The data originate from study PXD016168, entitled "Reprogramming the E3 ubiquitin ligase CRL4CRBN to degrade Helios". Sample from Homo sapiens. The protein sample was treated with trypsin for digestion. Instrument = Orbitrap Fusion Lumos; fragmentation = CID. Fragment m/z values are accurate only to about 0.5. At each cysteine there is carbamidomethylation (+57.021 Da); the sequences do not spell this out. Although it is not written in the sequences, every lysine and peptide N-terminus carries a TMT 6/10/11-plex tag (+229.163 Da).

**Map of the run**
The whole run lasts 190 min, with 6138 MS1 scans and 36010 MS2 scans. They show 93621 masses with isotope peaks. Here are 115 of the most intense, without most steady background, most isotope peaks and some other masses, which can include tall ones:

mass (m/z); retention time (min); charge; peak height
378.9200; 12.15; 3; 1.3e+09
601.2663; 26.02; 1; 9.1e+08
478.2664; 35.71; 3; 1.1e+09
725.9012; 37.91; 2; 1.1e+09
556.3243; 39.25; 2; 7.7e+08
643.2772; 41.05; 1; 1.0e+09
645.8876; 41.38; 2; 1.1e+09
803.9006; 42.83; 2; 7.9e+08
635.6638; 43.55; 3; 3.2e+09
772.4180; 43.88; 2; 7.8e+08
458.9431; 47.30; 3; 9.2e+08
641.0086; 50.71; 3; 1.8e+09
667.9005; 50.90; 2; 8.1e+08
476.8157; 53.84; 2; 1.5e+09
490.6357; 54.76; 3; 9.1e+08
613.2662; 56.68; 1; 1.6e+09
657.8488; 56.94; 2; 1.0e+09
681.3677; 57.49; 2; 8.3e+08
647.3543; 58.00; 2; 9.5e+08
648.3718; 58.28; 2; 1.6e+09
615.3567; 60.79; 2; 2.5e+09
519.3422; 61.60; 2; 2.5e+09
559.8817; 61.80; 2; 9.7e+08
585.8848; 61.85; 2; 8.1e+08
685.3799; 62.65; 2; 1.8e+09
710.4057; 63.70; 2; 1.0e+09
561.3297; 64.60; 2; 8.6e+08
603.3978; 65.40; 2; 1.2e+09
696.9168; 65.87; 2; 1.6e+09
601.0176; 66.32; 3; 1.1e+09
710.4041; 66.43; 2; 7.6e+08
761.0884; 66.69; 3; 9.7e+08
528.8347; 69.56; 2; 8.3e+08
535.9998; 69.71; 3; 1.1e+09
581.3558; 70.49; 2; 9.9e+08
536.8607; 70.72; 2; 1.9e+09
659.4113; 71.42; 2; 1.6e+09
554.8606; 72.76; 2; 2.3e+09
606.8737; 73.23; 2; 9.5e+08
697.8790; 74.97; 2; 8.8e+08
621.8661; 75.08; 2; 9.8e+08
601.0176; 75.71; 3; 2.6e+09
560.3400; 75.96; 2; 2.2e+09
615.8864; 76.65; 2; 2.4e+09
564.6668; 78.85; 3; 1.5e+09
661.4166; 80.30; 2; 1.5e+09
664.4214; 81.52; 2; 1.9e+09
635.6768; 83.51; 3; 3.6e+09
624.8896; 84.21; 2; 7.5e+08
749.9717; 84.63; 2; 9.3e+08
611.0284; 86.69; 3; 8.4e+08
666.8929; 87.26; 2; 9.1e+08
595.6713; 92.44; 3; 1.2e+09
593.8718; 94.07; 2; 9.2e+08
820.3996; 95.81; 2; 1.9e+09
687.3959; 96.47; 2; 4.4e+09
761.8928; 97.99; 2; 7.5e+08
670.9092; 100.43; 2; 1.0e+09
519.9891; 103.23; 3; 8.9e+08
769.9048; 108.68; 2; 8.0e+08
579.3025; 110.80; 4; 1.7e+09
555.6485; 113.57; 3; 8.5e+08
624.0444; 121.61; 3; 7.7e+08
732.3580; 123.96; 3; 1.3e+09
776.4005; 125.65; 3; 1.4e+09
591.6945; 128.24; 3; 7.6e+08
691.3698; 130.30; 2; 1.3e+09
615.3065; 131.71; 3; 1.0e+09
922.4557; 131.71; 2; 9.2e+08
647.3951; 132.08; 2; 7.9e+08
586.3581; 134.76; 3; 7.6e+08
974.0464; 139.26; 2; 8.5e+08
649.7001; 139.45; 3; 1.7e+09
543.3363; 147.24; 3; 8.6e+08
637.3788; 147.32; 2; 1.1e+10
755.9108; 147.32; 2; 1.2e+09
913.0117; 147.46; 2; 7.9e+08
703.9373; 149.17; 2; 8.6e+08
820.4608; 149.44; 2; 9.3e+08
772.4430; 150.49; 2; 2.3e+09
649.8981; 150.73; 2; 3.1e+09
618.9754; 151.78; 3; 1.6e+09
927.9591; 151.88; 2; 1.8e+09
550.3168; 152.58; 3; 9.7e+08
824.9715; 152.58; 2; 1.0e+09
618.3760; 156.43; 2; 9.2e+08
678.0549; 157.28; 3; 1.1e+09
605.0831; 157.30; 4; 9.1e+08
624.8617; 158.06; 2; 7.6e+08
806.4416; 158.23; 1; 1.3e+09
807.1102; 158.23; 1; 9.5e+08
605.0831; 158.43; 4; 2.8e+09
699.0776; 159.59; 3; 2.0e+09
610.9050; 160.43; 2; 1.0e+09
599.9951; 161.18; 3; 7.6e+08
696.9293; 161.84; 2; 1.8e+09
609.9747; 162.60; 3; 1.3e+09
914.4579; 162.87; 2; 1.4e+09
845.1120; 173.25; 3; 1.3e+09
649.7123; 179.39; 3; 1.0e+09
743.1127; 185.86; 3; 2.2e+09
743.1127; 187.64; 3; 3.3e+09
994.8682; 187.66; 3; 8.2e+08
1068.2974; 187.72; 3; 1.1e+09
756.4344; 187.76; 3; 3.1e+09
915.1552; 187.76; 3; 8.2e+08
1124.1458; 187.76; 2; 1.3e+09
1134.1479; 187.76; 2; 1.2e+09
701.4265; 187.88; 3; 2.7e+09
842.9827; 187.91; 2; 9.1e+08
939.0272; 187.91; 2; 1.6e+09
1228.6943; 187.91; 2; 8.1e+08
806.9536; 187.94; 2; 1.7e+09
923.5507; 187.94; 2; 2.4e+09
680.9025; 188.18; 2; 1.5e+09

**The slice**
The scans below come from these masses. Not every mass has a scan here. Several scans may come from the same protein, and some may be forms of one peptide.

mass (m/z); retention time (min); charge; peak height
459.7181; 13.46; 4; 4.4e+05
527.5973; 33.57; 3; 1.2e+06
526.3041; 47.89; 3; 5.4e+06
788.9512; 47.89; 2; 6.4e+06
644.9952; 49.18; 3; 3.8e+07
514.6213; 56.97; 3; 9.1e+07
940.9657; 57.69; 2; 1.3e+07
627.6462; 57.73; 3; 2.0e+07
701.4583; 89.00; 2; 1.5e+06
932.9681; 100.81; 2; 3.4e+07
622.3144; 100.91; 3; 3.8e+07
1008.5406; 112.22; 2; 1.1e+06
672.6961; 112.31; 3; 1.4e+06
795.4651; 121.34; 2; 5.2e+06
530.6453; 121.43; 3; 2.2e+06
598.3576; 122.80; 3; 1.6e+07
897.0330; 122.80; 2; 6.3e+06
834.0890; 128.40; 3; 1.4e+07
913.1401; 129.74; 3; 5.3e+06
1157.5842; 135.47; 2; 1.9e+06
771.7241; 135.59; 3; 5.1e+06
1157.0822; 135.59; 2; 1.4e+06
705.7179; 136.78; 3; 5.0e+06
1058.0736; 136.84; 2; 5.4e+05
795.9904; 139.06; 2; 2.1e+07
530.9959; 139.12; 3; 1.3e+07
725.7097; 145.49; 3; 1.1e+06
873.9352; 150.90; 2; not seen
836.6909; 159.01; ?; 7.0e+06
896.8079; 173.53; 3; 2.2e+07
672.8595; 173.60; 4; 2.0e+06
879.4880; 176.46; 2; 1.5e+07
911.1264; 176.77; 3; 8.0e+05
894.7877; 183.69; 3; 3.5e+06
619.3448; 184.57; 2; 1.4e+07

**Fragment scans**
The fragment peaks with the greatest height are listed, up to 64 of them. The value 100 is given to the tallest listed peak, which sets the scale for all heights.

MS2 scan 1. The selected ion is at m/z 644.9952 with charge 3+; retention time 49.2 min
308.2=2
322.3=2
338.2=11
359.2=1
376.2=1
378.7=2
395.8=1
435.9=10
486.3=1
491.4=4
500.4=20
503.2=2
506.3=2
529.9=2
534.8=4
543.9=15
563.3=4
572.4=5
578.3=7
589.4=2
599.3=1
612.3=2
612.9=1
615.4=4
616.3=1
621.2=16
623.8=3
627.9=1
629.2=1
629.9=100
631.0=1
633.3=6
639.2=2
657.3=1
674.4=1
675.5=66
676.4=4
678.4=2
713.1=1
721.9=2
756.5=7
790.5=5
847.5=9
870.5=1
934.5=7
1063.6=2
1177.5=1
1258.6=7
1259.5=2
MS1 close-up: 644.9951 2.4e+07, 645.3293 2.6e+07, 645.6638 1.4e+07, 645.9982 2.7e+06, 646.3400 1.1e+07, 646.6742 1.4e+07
Suggested sequence: EFHLNESGDPSS[Formyl]K
Confidence in the match: fairly confident, 85%
Could also be: another sequence or form, doubtful, 15%
Protein: Protein SET (SET, Q01105) (or a close relative)
Marked peaks:
y2 491.4
y3 578.3
y4 675.5
y4^2+ 338.2
y5 790.5
y6 847.5
y7 934.5
y8 1063.6
b2 506.3
b3^2+ 322.3
b4 756.5
b5^2+ 435.9
b6^2+ 500.4
b7^2+ 543.9
b8^2+ 572.4
b9 1258.6
b9^2+ 629.9
b7-H2O^2+ 534.8
b8-H2O^2+ 563.3
a3 615.4
b9-H2O^2+ or b9-NH3^2+ 621.2
y4 M+1 676.4
b9 M+1 1259.5

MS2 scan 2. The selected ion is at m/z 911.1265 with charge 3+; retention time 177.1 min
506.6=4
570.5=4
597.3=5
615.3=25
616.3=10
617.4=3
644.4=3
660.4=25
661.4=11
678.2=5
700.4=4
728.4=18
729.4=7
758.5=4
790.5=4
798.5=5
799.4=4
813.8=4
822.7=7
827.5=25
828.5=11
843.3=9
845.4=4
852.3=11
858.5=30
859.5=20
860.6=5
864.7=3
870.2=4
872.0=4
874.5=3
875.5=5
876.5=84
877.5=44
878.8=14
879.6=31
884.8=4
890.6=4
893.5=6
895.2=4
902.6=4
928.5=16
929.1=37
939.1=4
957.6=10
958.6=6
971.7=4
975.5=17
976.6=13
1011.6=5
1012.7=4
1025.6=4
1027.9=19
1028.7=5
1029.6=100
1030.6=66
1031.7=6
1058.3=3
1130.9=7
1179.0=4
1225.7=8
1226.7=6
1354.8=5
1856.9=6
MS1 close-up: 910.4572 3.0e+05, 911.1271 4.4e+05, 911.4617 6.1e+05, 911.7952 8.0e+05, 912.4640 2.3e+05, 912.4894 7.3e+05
Suggested sequence: VENGEGTIPVESSDIVPTW[Dioxidation]DGIR
Confidence in the match: doubtful, 35%
Could also be: another sequence or form, leaning, 65%
Protein: Double-stranded RNA-specific adenosine deaminase (ADAR, P55265), if the peptide is right
Marked peaks:
y7 876.5
y8 975.5
y15^2+ 852.3
b5 758.5
b8 1029.6
b10 1225.7
b11 1354.8
b14^2+ 822.7
b15^2+ 878.8
b16^2+ 928.5
b18^2+ 1027.9
y5-H2O 660.4
y7-H2O 858.5
y8-H2O 957.6
b6-NH3 798.5
b8-H2O 1011.6
b15-H2O^2+ 870.2
y15-H2O^2+ or y15-NH3^2+ 843.3
y5-H2O M+1 661.4
y7-H2O M+1 859.5
y7 M+1 877.5
y8 M+1 976.6
b8 M+1 1030.6
b10 M+1 1226.7

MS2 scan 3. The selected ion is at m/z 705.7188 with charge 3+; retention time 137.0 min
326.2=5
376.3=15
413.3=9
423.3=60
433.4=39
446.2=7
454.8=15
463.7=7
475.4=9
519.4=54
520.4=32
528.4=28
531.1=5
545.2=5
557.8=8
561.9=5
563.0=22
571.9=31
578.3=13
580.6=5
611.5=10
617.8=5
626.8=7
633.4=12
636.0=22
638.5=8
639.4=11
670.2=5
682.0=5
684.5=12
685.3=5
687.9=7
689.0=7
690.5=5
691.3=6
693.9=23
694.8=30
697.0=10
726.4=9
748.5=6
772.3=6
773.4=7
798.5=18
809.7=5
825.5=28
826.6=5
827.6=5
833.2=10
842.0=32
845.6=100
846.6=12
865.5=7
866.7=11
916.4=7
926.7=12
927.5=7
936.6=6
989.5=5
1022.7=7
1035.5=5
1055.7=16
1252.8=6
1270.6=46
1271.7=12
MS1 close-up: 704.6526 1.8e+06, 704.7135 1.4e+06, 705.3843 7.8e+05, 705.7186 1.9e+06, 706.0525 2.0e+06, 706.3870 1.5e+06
Suggested sequence: FSVYVTESQPDLSGK
Confidence in the match: confident, 99%
Could also be: none
Protein: Translation initiation factor eIF2B subunit alpha (EIF2B1, Q14232)
Marked peaks:
y1 376.3
y2 433.4
y3 520.4
y4 633.4
y5 748.5
y6 845.6
y6^2+ 423.3
y8^2+ 531.1
b4 726.4
b5 825.5
b5^2+ 413.3
b6 926.7
b7 1055.7
b7^2+ 528.4
b8^2+ 571.9
b9 1270.6
b9^2+ 636.0
b10^2+ 684.5
b12^2+ 798.5
b13^2+ 842.0
b2-H2O 446.2
b7-H2O^2+ 519.4
b8-H2O^2+ 563.0
b13-H2O^2+ 833.2
y6 M+1 846.6
b9 M+1 1271.7

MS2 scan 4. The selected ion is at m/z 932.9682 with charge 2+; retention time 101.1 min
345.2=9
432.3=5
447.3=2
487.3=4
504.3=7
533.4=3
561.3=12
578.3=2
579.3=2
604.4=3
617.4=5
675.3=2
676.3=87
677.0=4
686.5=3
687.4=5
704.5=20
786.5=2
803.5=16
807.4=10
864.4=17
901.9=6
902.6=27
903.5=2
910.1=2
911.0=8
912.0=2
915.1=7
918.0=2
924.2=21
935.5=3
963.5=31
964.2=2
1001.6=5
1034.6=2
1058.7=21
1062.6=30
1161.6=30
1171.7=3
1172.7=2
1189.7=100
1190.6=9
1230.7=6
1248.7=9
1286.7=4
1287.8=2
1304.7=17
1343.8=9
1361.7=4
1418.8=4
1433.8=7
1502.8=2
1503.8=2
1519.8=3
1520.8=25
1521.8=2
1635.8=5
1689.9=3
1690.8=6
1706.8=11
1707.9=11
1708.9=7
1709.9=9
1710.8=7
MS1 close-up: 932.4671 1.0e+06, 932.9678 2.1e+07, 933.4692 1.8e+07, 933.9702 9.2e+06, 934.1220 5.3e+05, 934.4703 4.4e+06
Suggested sequence: DSEDMGVVVSLGTGNR
Confidence in the match: confident, 99%
Could also be: none
Protein: Double-stranded RNA-specific adenosine deaminase (ADAR, P55265)
Marked peaks:
y4 447.3
y5 504.3
y6 617.4
y7 704.5
y8 803.5
y9 902.6
y10 1001.6
y11 1058.7
y12 1189.7
y13 1304.7
y14 1433.8
y15 1520.8
b1 345.2
b2 432.3
b3 561.3
b4 676.3
b5 807.4
b6 864.4
b7 963.5
b8 1062.6
b9 1161.6
b10 1248.7
b11 1361.7
b12 1418.8
b13 1519.8
b15 1690.8
y5-NH3 487.3
y7-H2O 686.5
y7-NH3 687.4
y8-NH3 786.5
y12-H2O 1171.7
y13-H2O 1286.7
y15-H2O 1502.8
b10-H2O 1230.7
b11-H2O 1343.8
a3 533.4
a7 935.5
precursor-H2O^2+ 924.2
y9 M+1 903.5
y12 M+1 1190.6
y15 M+1 1521.8

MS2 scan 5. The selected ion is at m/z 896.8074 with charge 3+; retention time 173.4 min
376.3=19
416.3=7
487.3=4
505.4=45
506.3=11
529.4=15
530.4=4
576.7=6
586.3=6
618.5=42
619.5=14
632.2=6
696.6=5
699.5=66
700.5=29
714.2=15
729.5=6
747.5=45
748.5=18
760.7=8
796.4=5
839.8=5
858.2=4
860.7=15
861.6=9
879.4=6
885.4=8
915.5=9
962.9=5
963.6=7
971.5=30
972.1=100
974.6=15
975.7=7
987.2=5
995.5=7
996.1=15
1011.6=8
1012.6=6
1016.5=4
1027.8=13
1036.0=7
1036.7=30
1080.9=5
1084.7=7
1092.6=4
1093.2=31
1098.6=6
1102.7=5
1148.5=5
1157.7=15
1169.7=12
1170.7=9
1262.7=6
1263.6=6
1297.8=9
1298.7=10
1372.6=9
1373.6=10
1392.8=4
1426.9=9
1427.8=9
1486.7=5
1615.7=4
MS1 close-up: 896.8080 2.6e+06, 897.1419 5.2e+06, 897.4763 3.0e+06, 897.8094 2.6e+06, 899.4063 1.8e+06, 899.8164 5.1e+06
Suggested sequence: WIGLPTNSAQECQNLEIEK
Confidence in the match: confident, 99%
Could also be: none
Protein: Transcription factor Dp-2 (TFDP2, Q14188)
Marked peaks:
y1 376.3
y2 505.4
y3 618.5
y4 747.5
y5 860.7
y6 974.6
y7 1102.7
y8 1262.7
y9^2+ 696.6
y10^2+ 760.7
y12^2+ 839.8
y15^2+ 995.5
b1 416.3
b2 529.4
b3 586.3
b4 699.5
b7 1011.6
b8 1098.6
b9 1169.7
b10 1297.8
b11 1426.9
b11^2+ 714.2
b13^2+ 858.2
b15^2+ 971.5
b16^2+ 1036.0
b17^2+ 1092.6
y2-H2O 487.3
y4-H2O 729.5
y7-H2O 1084.7
y2 M+1 506.3
b2 M+1 530.4
y3 M+1 619.5
b4 M+1 700.5
y4 M+1 748.5
y5 M+1 861.6
y6 M+1 975.7
b7 M+1 1012.6
b9 M+1 1170.7
b11 M+1 1427.8

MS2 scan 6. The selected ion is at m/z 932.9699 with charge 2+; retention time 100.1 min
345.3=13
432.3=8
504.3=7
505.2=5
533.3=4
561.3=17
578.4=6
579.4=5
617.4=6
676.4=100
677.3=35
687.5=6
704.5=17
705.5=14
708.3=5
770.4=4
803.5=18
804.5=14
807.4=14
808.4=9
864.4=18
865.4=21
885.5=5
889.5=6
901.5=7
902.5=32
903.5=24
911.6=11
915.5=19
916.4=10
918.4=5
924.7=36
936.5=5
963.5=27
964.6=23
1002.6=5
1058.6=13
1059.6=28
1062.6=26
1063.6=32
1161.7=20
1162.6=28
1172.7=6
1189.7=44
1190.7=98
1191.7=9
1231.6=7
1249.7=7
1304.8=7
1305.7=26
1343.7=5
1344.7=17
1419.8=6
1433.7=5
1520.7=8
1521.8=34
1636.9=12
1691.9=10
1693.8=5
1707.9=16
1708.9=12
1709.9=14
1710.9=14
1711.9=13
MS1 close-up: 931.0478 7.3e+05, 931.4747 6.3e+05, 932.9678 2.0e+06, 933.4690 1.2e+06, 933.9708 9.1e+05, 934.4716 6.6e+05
The same precursor as scan 4. Shared peaks include scan 4's y7, y8, y9, y11, y12, y13, y14 and y15.
Suggested sequence: DSEDMGVVVSLGTGNR
Confidence in the match: confident, 99%
Could also be: none
Protein: Double-stranded RNA-specific adenosine deaminase (ADAR, P55265)
Marked peaks:
y5 504.3
y6 617.4
y7 704.5
y8 803.5
y9 902.5
y11 1058.6
y12 1189.7
y13 1304.8
y14 1433.7
y15 1520.7
b1 345.3
b2 432.3
b3 561.3
b4 676.4
b5 807.4
b6 864.4
b7 963.5
b8 1062.6
b9 1161.7
y7-NH3 687.5
y9-NH3 885.5
y12-NH3 1172.7
b10-NH3 1231.6
b11-H2O 1343.7
a3 533.3
b4 M+1 677.3
b5 M+1 808.4

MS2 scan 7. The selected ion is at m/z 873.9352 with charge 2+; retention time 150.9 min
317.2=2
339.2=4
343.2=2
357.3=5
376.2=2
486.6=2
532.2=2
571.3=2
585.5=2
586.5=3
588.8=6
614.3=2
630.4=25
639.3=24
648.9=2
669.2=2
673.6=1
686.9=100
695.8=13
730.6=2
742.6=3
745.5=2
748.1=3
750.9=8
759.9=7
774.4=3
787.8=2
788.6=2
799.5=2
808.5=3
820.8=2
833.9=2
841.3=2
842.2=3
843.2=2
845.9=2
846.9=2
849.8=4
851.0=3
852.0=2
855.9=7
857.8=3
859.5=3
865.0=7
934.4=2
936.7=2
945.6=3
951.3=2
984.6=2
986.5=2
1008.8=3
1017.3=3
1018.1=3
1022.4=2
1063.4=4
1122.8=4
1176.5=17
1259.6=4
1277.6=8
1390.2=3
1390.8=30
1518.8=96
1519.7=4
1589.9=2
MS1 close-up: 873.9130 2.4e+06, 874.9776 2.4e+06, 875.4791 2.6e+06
Suggested sequence: SPEACCELTLQPL
Confidence in the match: confident, 99%
Could also be: none
Protein: Uroporphyrinogen decarboxylase (UROD, P06132)
Marked peaks:
y3 357.3
y5 571.3
b1 317.2
b5 774.4
b6 934.4
b7 1063.4
b8 1176.5
b9 1277.6
b10 1390.8
b11 1518.8
y3-H2O 339.2
b9-H2O 1259.6
a4 586.5
precursor-H2O^2+ 865.0
b11 M+1 1519.7

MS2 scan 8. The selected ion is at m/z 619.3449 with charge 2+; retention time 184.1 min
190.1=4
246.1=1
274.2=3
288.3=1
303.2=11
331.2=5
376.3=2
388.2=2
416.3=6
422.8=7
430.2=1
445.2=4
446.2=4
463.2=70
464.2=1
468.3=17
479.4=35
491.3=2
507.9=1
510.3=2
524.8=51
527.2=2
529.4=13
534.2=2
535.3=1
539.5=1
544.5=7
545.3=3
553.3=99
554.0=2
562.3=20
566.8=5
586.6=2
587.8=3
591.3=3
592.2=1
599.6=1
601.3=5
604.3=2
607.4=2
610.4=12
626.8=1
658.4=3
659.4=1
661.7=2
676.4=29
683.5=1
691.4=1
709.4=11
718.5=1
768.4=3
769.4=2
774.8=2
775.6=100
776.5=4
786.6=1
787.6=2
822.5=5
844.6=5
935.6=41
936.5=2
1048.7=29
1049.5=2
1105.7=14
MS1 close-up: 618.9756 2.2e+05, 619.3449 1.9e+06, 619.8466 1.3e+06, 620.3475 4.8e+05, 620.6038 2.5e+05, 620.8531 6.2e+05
Suggested sequence: SVLFVCLGN
Confidence in the match: confident, 99%
Could also be: none
Protein: Low molecular weight phosphotyrosine protein phosphatase (ACP1, P24666)
Marked peaks:
y2 190.1
y3 303.2
y4 463.2
y5 562.3
y6 709.4
y7 822.5
b2 416.3
b3 529.4
b4 676.4
b5 775.6
b6 935.6
b7 1048.7
b8 1105.7
y4-H2O 445.2
b4-H2O 658.4
precursor-H2O^2+ 610.4
y4 M+1 464.2
b4-H2O M+1 659.4
b5 M+1 776.5
b6 M+1 936.5
b7 M+1 1049.5

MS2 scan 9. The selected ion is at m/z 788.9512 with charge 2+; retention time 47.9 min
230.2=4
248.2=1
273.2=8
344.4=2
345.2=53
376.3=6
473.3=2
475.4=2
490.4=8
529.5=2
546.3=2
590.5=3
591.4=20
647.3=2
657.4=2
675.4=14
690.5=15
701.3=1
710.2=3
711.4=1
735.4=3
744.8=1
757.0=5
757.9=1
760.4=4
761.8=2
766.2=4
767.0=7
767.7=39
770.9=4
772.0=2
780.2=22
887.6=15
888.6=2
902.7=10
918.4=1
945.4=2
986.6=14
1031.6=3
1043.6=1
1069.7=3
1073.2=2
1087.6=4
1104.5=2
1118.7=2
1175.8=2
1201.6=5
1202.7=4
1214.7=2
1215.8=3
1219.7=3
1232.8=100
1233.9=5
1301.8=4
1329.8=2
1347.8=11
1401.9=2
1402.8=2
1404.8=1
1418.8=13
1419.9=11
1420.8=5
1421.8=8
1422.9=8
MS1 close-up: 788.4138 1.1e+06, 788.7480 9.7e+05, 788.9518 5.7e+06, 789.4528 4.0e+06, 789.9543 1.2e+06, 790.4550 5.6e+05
Suggested sequence: N[Deamidated]GGSEIVVTNK
Confidence in the match: confident, 98%
Could also be: none
Protein: E3 ubiquitin-protein ligase NEDD4 (NEDD4, P46934)
Marked peaks:
y1 376.3
y2 490.4
y3 591.4
y4 690.5
y6 902.7
y7 1031.6
y8 1118.7
y9 1175.8
y10 1232.8
b1 345.2
b4 546.3
b5 675.4
b7 887.6
b8 986.6
b9 1087.6
b10 1201.6
y10-H2O 1214.7
y10-NH3 1215.8
b5-H2O 657.4
b9-H2O 1069.7
a5 647.3
a6 760.4
precursor-H2O^2+ 780.2
b7 M+1 888.6
b10 M+1 1202.7
y10 M+1 1233.9

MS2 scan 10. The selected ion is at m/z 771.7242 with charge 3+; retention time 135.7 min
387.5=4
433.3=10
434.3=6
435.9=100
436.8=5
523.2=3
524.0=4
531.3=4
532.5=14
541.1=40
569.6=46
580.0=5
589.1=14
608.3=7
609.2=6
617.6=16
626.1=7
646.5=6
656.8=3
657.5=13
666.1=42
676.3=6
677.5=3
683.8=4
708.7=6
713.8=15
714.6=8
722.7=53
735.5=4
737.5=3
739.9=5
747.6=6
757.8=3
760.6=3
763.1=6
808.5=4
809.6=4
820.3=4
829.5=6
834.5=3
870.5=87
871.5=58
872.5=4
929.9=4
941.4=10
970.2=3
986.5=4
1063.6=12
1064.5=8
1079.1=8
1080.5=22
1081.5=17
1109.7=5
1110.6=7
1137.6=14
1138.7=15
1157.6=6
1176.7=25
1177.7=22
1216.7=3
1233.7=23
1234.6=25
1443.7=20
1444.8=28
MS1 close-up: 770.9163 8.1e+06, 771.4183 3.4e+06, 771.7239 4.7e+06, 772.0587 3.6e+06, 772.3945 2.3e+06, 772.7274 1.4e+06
Suggested sequence: TSLDTSNDLGPLPPGWEER
Confidence in the match: confident, 99%
Could also be: none
Protein: E3 ubiquitin-protein ligase NEDD4 (NEDD4, P46934)
Marked peaks:
y3 433.3
y5 676.3
y7 870.5
y7^2+ 435.9
y9 1080.5
y9^2+ 541.1
y10 1137.6
y10^2+ 569.6
b3 531.3
b4 646.5
b8 1063.6
b9 1176.7
b9^2+ 589.1
b10 1233.7
b10^2+ 617.6
b11^2+ 666.1
b12 1443.7
b12^2+ 722.7
b16^2+ 941.4
b9-H2O^2+ 580.0
b10-H2O^2+ 608.3
b8^2+ or y9-NH3^2+ 532.5
y5 M+1 677.5
y7 M+1 871.5
b8 M+1 1064.5
y9 M+1 1081.5
b9 M+1 1177.7

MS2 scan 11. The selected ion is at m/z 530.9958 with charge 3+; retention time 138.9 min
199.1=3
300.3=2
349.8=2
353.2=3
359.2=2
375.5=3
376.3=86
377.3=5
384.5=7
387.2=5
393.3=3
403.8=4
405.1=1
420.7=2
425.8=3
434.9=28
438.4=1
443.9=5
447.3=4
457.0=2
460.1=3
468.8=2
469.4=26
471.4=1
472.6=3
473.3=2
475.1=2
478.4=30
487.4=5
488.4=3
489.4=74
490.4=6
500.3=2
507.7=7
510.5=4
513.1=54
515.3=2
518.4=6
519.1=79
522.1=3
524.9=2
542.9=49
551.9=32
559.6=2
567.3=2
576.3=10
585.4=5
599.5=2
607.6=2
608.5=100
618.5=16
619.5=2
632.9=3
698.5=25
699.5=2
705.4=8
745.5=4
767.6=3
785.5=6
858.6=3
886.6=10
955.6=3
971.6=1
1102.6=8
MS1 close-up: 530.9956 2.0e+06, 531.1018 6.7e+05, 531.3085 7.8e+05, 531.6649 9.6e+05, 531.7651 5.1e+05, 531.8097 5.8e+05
Suggested sequence: ELLISTSELK
Confidence in the match: confident, 99%
Could also be: none
Protein: All trans-polyprenyl-diphosphate synthase PDSS1 (PDSS1, Q5T2R2)
Marked peaks:
y1 376.3
y2 489.4
y3 618.5
y4 705.4
y4^2+ 353.2
y5^2+ 403.8
y6^2+ 447.3
b1 359.2
b3 585.4
b4 698.5
b5 785.5
b5^2+ 393.3
b6 886.6
b6^2+ 443.9
b7^2+ 487.4
b8 1102.6
b8^2+ 551.9
b9^2+ 608.5
b5-H2O 767.6
b6-H2O^2+ 434.9
b7-H2O 955.6
b7-H2O^2+ 478.4
b8-H2O^2+ 542.9
b9-H2O^2+ 599.5
y1 M+1 377.3
y2 M+1 490.4
y3 M+1 619.5
b4 M+1 699.5

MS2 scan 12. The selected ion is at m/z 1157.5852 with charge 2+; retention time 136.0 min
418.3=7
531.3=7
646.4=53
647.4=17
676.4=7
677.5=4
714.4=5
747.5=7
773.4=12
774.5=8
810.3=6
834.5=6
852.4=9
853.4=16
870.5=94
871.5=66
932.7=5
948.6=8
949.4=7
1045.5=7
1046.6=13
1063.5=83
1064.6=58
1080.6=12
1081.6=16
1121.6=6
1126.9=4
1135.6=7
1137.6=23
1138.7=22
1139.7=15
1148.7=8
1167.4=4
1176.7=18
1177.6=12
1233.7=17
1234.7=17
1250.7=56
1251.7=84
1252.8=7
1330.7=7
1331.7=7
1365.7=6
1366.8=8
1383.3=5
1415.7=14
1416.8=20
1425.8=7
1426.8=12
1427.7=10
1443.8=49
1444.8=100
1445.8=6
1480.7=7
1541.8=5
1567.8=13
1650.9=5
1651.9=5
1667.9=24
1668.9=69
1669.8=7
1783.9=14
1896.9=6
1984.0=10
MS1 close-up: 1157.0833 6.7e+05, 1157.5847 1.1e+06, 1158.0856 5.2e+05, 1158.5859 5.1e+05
Against scan 10, this peptide measures about 1.01 Da heavier. The peaks in common include that scan's b3, b4, y5, y7, y9 and y10.
Suggested sequence: TSLDTSN[Deamidated]DLGPLPPGWEER
Confidence in the match: leaning, 80%
Could also be: TSLDTSNDLGPLPPGWEER picked at isotope +1, doubtful, 5%
Either deamidation, or the instrument picked a heavier isotope.
Protein: E3 ubiquitin-protein ligase NEDD4 (NEDD4, P46934)
Marked peaks under the best match:
y5 676.4
y6 773.4
y7 870.5
y9 1080.6
y10 1137.6
y11 1250.7
y12 1365.7
y13 1480.7
y14 1567.8
y15 1668.9
y16 1783.9
y17 1896.9
y18 1984.0
b2 418.3
b3 531.3
b4 646.4
b5 747.5
b6 834.5
b10 1234.7
b11 1331.7
b12 1444.8
b13 1541.8
y7-H2O 852.4
y7-NH3 853.4
y9-NH3 1063.5
y11-NH3 1233.7
y15-H2O 1650.9
b8-H2O 1046.6
b12-H2O 1426.8
a12 1416.8
a15 1667.9
precursor-H2O^2+ 1148.7
b4 M+1 647.4
y7 M+1 871.5
b12-H2O M+1 1427.7
b12 M+1 1445.8
y15 M+1 1669.8

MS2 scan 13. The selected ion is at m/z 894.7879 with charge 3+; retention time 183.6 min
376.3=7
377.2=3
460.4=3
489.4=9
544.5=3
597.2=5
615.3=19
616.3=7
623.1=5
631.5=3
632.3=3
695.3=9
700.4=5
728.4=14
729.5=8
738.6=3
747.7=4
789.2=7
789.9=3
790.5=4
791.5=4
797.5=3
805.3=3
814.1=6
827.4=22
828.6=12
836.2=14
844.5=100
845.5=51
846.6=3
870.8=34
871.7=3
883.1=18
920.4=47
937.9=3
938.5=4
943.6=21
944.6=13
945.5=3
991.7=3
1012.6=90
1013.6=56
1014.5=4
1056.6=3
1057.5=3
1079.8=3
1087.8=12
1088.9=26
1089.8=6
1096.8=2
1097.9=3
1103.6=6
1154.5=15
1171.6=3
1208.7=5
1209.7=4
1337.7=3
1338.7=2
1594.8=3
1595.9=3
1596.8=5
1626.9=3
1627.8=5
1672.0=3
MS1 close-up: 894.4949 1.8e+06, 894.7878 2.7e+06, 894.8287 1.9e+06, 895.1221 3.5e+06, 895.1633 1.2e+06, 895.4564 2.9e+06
Suggested sequence: VEN[Ammonia-loss]GEGTIPVESSDIVPTWDGIR
Confidence in the match: doubtful, 35%
Could also be: another sequence or form, leaning, 65%
Protein: Double-stranded RNA-specific adenosine deaminase (ADAR, P55265), if the peptide is right
Marked peaks:
y4 460.4
y7 844.5
y8 943.6
y9 1056.6
y10 1171.6
y15^2+ 836.2
b8 1012.6
b10 1208.7
b11 1337.7
b14 1626.9
b14^2+ 814.1
b15^2+ 870.8
b16^2+ 920.4
y10-NH3 1154.5
y7 M+1 845.5
y8 M+1 944.6
b8 M+1 1013.6
b10 M+1 1209.7
b11 M+1 1338.7

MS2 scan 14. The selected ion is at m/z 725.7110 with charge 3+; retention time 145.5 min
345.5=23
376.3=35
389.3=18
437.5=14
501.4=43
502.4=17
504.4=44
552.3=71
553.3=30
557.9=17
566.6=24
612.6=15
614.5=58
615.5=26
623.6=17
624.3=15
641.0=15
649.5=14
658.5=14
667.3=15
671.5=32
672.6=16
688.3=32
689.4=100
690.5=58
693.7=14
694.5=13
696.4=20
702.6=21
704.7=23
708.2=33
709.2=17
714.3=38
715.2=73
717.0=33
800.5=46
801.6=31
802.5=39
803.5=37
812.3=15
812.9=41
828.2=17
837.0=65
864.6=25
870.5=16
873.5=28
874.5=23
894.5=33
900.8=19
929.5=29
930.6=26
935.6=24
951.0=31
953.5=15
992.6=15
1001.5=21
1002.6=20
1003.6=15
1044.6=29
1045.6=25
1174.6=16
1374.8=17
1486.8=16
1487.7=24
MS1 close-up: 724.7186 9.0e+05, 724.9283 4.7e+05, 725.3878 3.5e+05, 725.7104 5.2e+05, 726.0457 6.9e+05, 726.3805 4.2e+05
Suggested sequence: SALLGEEDEEALHYLTR
Confidence in the match: confident, 99%
Could also be: none
Protein: Protein SET (SET, Q01105)
Marked peaks:
y3 389.3
y4 552.3
y5 689.4
y5^2+ 345.5
y6 802.5
y7 873.5
y7^2+ 437.5
y9^2+ 566.6
y11^2+ 688.3
y15^2+ 894.5
b3 501.4
b4 614.5
b5 671.5
b6 800.5
b7 929.5
b8 1044.6
b12 1486.8
b13^2+ 812.3
b16^2+ 1001.5
y12-NH3 1487.7
b3 M+1 502.4
y4 M+1 553.3
b4 M+1 615.5
b5 M+1 672.6
y5 M+1 690.5
b6 M+1 801.6

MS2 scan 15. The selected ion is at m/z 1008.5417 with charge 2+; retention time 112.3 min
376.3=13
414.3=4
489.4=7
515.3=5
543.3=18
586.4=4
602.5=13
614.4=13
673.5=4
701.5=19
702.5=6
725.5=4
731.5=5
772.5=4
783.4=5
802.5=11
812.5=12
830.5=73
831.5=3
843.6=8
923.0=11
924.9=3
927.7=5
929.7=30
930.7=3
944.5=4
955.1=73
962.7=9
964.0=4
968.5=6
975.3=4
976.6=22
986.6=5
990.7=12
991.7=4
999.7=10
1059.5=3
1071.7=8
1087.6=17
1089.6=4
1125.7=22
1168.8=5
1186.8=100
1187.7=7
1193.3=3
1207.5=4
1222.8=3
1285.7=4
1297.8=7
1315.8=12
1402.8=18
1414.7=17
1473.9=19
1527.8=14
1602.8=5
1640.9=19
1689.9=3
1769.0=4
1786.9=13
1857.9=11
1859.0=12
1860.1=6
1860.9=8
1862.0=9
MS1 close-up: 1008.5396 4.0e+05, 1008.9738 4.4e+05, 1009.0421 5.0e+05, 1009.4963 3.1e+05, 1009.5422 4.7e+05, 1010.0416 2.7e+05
Suggested sequence: PSEASEPCPTELLK
Confidence in the match: confident, 99%
Could also be: none
Protein: Microtubule cross-linking factor 1 (MTCL1, Q9Y4B5)
Marked peaks:
y1 376.3
y2 489.4
y3 602.5
y4 731.5
y6 929.7
y7 1089.6
y8 1186.8
y9 1315.8
y10 1402.8
y11 1473.9
y12 1602.8
y13 1689.9
b2 414.3
b3 543.3
b4 614.4
b5 701.5
b6 830.5
b7 927.7
b8 1087.6
b10 1285.7
b11 1414.7
b12 1527.8
b13 1640.9
y7-H2O 1071.7
y8-H2O 1168.8
y9-H2O 1297.8
b6-H2O 812.5
a3 515.3
a4 586.4
a5 673.5
a6 802.5
precursor-H2O^2+ 999.7
b5 M+1 702.5
b6 M+1 831.5
y6 M+1 930.7
y8 M+1 1187.7

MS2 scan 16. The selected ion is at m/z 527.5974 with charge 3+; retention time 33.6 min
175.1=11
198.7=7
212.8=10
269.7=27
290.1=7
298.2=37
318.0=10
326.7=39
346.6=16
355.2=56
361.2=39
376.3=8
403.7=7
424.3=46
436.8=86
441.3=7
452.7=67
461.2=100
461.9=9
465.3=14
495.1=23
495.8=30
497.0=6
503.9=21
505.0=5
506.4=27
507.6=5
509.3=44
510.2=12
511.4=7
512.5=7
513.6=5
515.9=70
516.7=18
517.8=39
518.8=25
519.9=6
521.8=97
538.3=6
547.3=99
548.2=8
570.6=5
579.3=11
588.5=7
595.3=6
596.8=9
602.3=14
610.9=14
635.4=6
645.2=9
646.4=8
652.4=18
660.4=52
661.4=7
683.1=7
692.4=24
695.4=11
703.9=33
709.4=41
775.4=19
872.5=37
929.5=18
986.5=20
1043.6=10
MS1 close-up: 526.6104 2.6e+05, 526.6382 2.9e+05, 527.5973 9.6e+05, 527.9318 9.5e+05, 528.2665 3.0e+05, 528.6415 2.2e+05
Suggested sequence: GHNGGGPDLWADR
Confidence in the match: confident, 99%
Could also be: none
Protein: Microtubule cross-linking factor 1 (MTCL1, Q9Y4B5)
Marked peaks:
y1 175.1
y2 290.1
y3 361.2
y4 547.3
y5 660.4
y6 775.4
y7 872.5
y7^2+ 436.8
y8 929.5
y8^2+ 465.3
y9 986.5
y10 1043.6
y11^2+ 579.3
b2 424.3
b2^2+ 212.8
b3 538.3
b3^2+ 269.7
b4 595.3
b4^2+ 298.2
b5 652.4
b5^2+ 326.7
b6 709.4
b6^2+ 355.2
b7^2+ 403.7
b8^2+ 461.2
b9^2+ 517.8
b10^2+ 610.9
b12^2+ 703.9
b5-NH3 635.4
b6-NH3 692.4
precursor-H2O^3+ 521.8
y4 M+1 548.2
y5 M+1 661.4

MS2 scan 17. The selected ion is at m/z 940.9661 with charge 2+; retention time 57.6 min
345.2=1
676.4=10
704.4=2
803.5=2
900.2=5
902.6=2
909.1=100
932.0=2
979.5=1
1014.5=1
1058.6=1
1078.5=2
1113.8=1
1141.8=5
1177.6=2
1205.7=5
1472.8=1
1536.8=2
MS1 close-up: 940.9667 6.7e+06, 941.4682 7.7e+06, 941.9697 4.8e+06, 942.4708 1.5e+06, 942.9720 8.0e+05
Compared with scan 6, this peptide measures about 15.99 Da heavier. The peaks in common include scan 6's b1, b4, y7, y8, y9 and y11. Shifted by that mass: scan 6's b7 to 979.5, b8 to 1078.5, b9 to 1177.6, y12 to 1205.7, y15 to 1536.8.
Suggested sequence: DSEDM[Oxidation]GVVVSLGTGNR
Confidence in the match: fairly confident, 90%
Could also be: none
Protein: Double-stranded RNA-specific adenosine deaminase (ADAR, P55265)
Marked peaks:
y7 704.4
y8 803.5
y9 902.6
y11 1058.6
y12 1205.7
y15 1536.8
b1 345.2
b4 676.4
b7 979.5
b8 1078.5
b9 1177.6
precursor-H2O^2+ 932.0

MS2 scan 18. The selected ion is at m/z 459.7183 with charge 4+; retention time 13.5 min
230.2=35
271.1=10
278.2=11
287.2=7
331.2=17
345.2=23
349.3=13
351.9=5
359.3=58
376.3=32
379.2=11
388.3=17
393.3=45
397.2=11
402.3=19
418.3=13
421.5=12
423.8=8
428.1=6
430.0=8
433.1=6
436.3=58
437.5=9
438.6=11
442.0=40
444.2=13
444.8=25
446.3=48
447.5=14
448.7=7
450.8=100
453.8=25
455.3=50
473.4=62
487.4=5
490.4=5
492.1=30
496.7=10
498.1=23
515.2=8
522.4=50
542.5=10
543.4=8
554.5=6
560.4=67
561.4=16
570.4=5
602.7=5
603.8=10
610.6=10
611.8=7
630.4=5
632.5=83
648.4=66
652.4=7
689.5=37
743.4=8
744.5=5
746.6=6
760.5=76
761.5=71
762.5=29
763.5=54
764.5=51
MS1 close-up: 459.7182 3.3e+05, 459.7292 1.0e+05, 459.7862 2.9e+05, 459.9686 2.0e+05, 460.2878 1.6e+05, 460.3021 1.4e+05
Suggested sequence: DYTYRDYGHSSSR
Confidence in the match: fairly confident, 95%
Could also be: none
Protein: RNA-binding motif protein, X chromosome (RBMX, P38159) (or a close relative)
Marked peaks:
y3 349.3
y4 436.3
y5^2+ 287.2
y6 630.4
y7^2+ 397.2
y12^2+ 746.6
y12^3+ 498.1
b1 345.2
b6^2+ 522.4
b7^2+ 603.8
b8^2+ 632.5
y3-H2O 331.2

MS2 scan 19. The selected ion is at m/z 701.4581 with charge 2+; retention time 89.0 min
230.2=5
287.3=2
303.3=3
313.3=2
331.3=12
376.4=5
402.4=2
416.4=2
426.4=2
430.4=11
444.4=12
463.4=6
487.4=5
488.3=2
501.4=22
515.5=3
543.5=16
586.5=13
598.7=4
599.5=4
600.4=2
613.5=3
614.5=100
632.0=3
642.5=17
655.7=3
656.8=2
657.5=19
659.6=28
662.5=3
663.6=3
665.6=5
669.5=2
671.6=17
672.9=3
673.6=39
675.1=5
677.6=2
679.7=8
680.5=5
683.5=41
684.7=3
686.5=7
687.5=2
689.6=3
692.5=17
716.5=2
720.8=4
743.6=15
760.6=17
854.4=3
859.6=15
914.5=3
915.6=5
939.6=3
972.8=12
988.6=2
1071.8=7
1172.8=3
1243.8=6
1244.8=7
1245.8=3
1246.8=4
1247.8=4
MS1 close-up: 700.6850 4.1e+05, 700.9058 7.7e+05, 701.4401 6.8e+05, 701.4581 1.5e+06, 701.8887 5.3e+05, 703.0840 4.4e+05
Suggested sequence: TVIVTPVSK
Confidence in the match: confident, 99%
Could also be: none
Protein: E3 ubiquitin-protein ligase Itchy homolog (ITCH, Q96J02)
Marked peaks:
y1 376.4
y2 463.4
y4 659.6
y5 760.6
y6 859.6
y7 972.8
y8 1071.8
b1 331.3
b2 430.4
b3 543.5
b4 642.5
b5 743.6
b7 939.6
a1 303.3
a2 402.4
a3 515.5
a4 614.5
precursor-H2O^2+ 692.5

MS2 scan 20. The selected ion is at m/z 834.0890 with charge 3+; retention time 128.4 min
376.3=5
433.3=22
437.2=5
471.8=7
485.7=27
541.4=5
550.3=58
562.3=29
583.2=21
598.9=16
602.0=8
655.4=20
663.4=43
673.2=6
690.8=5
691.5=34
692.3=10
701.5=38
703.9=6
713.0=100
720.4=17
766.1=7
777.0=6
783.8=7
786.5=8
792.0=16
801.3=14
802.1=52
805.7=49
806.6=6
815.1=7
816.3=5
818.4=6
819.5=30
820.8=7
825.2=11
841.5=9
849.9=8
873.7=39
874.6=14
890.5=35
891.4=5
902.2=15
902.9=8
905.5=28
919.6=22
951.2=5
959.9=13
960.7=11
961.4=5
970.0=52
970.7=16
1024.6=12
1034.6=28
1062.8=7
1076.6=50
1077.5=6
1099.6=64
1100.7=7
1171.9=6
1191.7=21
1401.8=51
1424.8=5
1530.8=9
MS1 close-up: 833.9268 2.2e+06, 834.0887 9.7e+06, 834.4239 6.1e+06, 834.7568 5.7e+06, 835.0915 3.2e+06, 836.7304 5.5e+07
Suggested sequence: FGNDGLHEPLDWAQEEGK
Confidence in the match: confident, 99%
Could also be: none
Protein: Pseudouridylate synthase 1 homolog (PUS1, Q9Y606)
Marked peaks:
y1 376.3
y2 433.3
y3 562.3
y4 691.5
y5 819.5
y6 890.5
y7 1076.6
y8 1191.7
y10 1401.8
y10^2+ 701.5
y11 1530.8
y11^2+ 766.1
y14^2+ 919.6
b4 663.4
b5 720.4
b7^2+ 485.7
b8 1099.6
b8^2+ 550.3
b9^2+ 598.9
b10^2+ 655.4
b11 1424.8
b11^2+ 713.0
b12^2+ 805.7
b13^2+ 841.5
b14^2+ 905.5
b15^2+ 970.0
b11-H2O^2+ 703.9
y4 M+1 692.3
y6 M+1 891.4
y7 M+1 1077.5
b8 M+1 1100.7

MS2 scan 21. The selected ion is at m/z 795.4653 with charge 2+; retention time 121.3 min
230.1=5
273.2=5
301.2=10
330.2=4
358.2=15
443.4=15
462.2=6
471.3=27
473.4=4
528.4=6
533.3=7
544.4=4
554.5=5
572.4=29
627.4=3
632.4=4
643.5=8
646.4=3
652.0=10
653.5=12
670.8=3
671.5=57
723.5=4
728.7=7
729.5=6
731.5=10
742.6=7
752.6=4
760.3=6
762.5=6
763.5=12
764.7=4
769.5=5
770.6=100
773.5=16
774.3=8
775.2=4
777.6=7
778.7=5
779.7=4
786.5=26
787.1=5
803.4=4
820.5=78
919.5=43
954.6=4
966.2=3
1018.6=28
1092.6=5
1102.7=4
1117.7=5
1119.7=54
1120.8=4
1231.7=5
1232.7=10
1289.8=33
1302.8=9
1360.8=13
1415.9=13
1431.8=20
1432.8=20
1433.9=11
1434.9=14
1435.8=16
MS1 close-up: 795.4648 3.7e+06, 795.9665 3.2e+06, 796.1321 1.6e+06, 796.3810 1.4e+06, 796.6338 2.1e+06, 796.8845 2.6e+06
Suggested sequence: AGLTVVPSYNALR
Confidence in the match: confident, 99%
Could also be: none
Protein: Nuclear protein MDM1 (MDM1, Q8TC05)
Marked peaks:
y4 473.4
y6 723.5
y7 820.5
y8 919.5
y9 1018.6
y10 1119.7
y11 1232.7
y12 1289.8
b1 301.2
b2 358.2
b3 471.3
b4 572.4
b5 671.5
b6 770.6
b8 954.6
b9 1117.7
b10 1231.7
b11 1302.8
b12 1415.9
y7-NH3 803.4
y10-NH3 1102.7
b4-H2O 554.5
b5-H2O 653.5
b6-H2O 752.6
a1 273.2
a2 330.2
a3 443.4
a4 544.4
a5 643.5
a6 742.6
precursor-H2O^2+ 786.5
y10 M+1 1120.8

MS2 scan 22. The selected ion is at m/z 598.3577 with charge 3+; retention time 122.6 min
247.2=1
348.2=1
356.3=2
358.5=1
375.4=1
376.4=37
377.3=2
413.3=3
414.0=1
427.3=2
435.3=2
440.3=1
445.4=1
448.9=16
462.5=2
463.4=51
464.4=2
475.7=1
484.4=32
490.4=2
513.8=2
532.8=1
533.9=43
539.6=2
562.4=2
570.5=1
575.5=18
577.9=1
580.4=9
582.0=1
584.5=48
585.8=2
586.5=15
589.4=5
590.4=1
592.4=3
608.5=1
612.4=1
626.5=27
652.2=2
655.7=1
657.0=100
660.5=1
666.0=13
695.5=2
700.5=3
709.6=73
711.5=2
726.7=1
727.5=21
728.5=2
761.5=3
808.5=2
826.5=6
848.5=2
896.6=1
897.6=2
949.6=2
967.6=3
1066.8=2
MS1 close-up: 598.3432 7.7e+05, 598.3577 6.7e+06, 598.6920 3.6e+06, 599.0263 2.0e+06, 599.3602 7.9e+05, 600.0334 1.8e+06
Suggested sequence: TPALVNAAVTYSK
Confidence in the match: confident, 99%
Could also be: none
Protein: ATP synthase F(0) complex subunit g, mitochondrial (ATP5MG, O75964)
Marked peaks:
y1 376.4
y2 463.4
y3 626.5
y4 727.5
y5 826.5
b5 711.5
b6^2+ 413.3
b7 896.6
b7^2+ 448.9
b8 967.6
b8^2+ 484.4
b9 1066.8
b9^2+ 533.9
b10^2+ 584.5
b11^2+ 666.0
b12^2+ 709.6
b8-H2O 949.6
b10-H2O^2+ 575.5
b11-H2O^2+ 657.0
b12-H2O^2+ 700.5
precursor-H2O^3+ 592.4
y1 M+1 377.3
y2 M+1 464.4
y4 M+1 728.5

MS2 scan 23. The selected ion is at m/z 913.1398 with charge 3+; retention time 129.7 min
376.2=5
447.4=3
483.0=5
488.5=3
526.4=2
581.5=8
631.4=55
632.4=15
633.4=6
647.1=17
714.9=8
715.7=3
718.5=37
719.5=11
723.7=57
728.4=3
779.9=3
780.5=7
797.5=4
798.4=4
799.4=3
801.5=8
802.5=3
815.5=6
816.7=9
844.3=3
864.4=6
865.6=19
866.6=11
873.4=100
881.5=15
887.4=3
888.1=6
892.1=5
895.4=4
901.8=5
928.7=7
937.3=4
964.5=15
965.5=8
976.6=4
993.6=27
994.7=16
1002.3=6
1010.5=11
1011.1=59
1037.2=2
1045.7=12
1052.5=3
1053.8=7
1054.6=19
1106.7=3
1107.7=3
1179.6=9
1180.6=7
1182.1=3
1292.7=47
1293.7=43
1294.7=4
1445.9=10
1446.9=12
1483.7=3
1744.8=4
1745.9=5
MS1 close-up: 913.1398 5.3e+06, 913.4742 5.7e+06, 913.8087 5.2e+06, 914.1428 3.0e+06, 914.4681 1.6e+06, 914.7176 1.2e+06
Suggested sequence: unassigned

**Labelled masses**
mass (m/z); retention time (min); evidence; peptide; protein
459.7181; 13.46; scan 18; DYTYRDYGHSSSR; RBMX (or a close relative)
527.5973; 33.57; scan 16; GHNGGGPDLWADR; MTCL1
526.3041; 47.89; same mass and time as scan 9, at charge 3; N[Deamidated]GGSEIVVTNK; NEDD4
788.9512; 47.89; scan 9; N[Deamidated]GGSEIVVTNK; NEDD4
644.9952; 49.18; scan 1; EFHLNESGDPSS[Formyl]K; SET (or a close relative)
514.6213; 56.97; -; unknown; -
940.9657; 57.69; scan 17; DSEDM[Oxidation]GVVVSLGTGNR; ADAR
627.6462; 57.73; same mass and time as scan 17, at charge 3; DSEDM[Oxidation]GVVVSLGTGNR; ADAR
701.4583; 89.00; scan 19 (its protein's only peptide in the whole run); TVIVTPVSK; ITCH (rests on one peptide)
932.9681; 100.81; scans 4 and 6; DSEDMGVVVSLGTGNR; ADAR
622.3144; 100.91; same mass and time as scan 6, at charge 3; DSEDMGVVVSLGTGNR; ADAR
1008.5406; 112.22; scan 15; PSEASEPCPTELLK; MTCL1
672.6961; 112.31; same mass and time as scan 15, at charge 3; PSEASEPCPTELLK; MTCL1
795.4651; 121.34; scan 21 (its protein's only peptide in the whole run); AGLTVVPSYNALR; MDM1 (rests on one peptide)
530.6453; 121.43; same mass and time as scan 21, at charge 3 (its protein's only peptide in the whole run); AGLTVVPSYNALR; MDM1 (rests on one peptide)
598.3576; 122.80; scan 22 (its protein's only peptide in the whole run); TPALVNAAVTYSK; ATP5MG (rests on one peptide)
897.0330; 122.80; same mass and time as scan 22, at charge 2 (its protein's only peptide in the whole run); TPALVNAAVTYSK; ATP5MG (rests on one peptide)
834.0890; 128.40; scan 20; FGNDGLHEPLDWAQEEGK; PUS1
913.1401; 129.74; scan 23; unknown; -
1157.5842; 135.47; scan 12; TSLDTSN[Deamidated]DLGPLPPGWEER (uncertain); NEDD4
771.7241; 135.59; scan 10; TSLDTSNDLGPLPPGWEER; NEDD4
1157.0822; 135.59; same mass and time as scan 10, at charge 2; TSLDTSNDLGPLPPGWEER; NEDD4
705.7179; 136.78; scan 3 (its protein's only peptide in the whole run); FSVYVTESQPDLSGK; EIF2B1 (rests on one peptide)
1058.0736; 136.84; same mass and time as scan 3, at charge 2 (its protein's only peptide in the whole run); FSVYVTESQPDLSGK; EIF2B1 (rests on one peptide)
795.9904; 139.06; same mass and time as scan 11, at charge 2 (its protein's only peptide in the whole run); ELLISTSELK; PDSS1 (rests on one peptide)
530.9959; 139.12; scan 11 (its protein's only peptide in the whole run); ELLISTSELK; PDSS1 (rests on one peptide)
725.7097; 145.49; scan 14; SALLGEEDEEALHYLTR; SET
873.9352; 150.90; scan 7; SPEACCELTLQPL; UROD
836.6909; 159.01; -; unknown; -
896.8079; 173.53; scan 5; WIGLPTNSAQECQNLEIEK; TFDP2
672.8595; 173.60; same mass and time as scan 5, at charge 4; WIGLPTNSAQECQNLEIEK; TFDP2
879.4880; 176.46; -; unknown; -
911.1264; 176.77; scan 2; VENGEGTIPVESSDIVPTW[Dioxidation]DGIR (only a guess); ADAR, if the peptide is right
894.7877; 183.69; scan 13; VEN[Ammonia-loss]GEGTIPVESSDIVPTWDGIR (only a guess); ADAR, if the peptide is right
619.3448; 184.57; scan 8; SVLFVCLGN; ACP1

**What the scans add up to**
- Scans 1 and 14: 2 peptides of Protein SET (SET, Q01105). These scans cover residues 106-122 and 155-167 of its 290 residues. 1 of the peptides could also come from a close relative.
- Scans 9, 10 and 12: 2 peptides of E3 ubiquitin-protein ligase NEDD4 (NEDD4, P46934). These scans cover residues 883-901 and 1136-1146 of its 1319 residues.
- Scans 15 and 16: 2 peptides of Microtubule cross-linking factor 1 (MTCL1, Q9Y4B5). These scans cover residues 793-806 and 1442-1454 of its 1905 residues.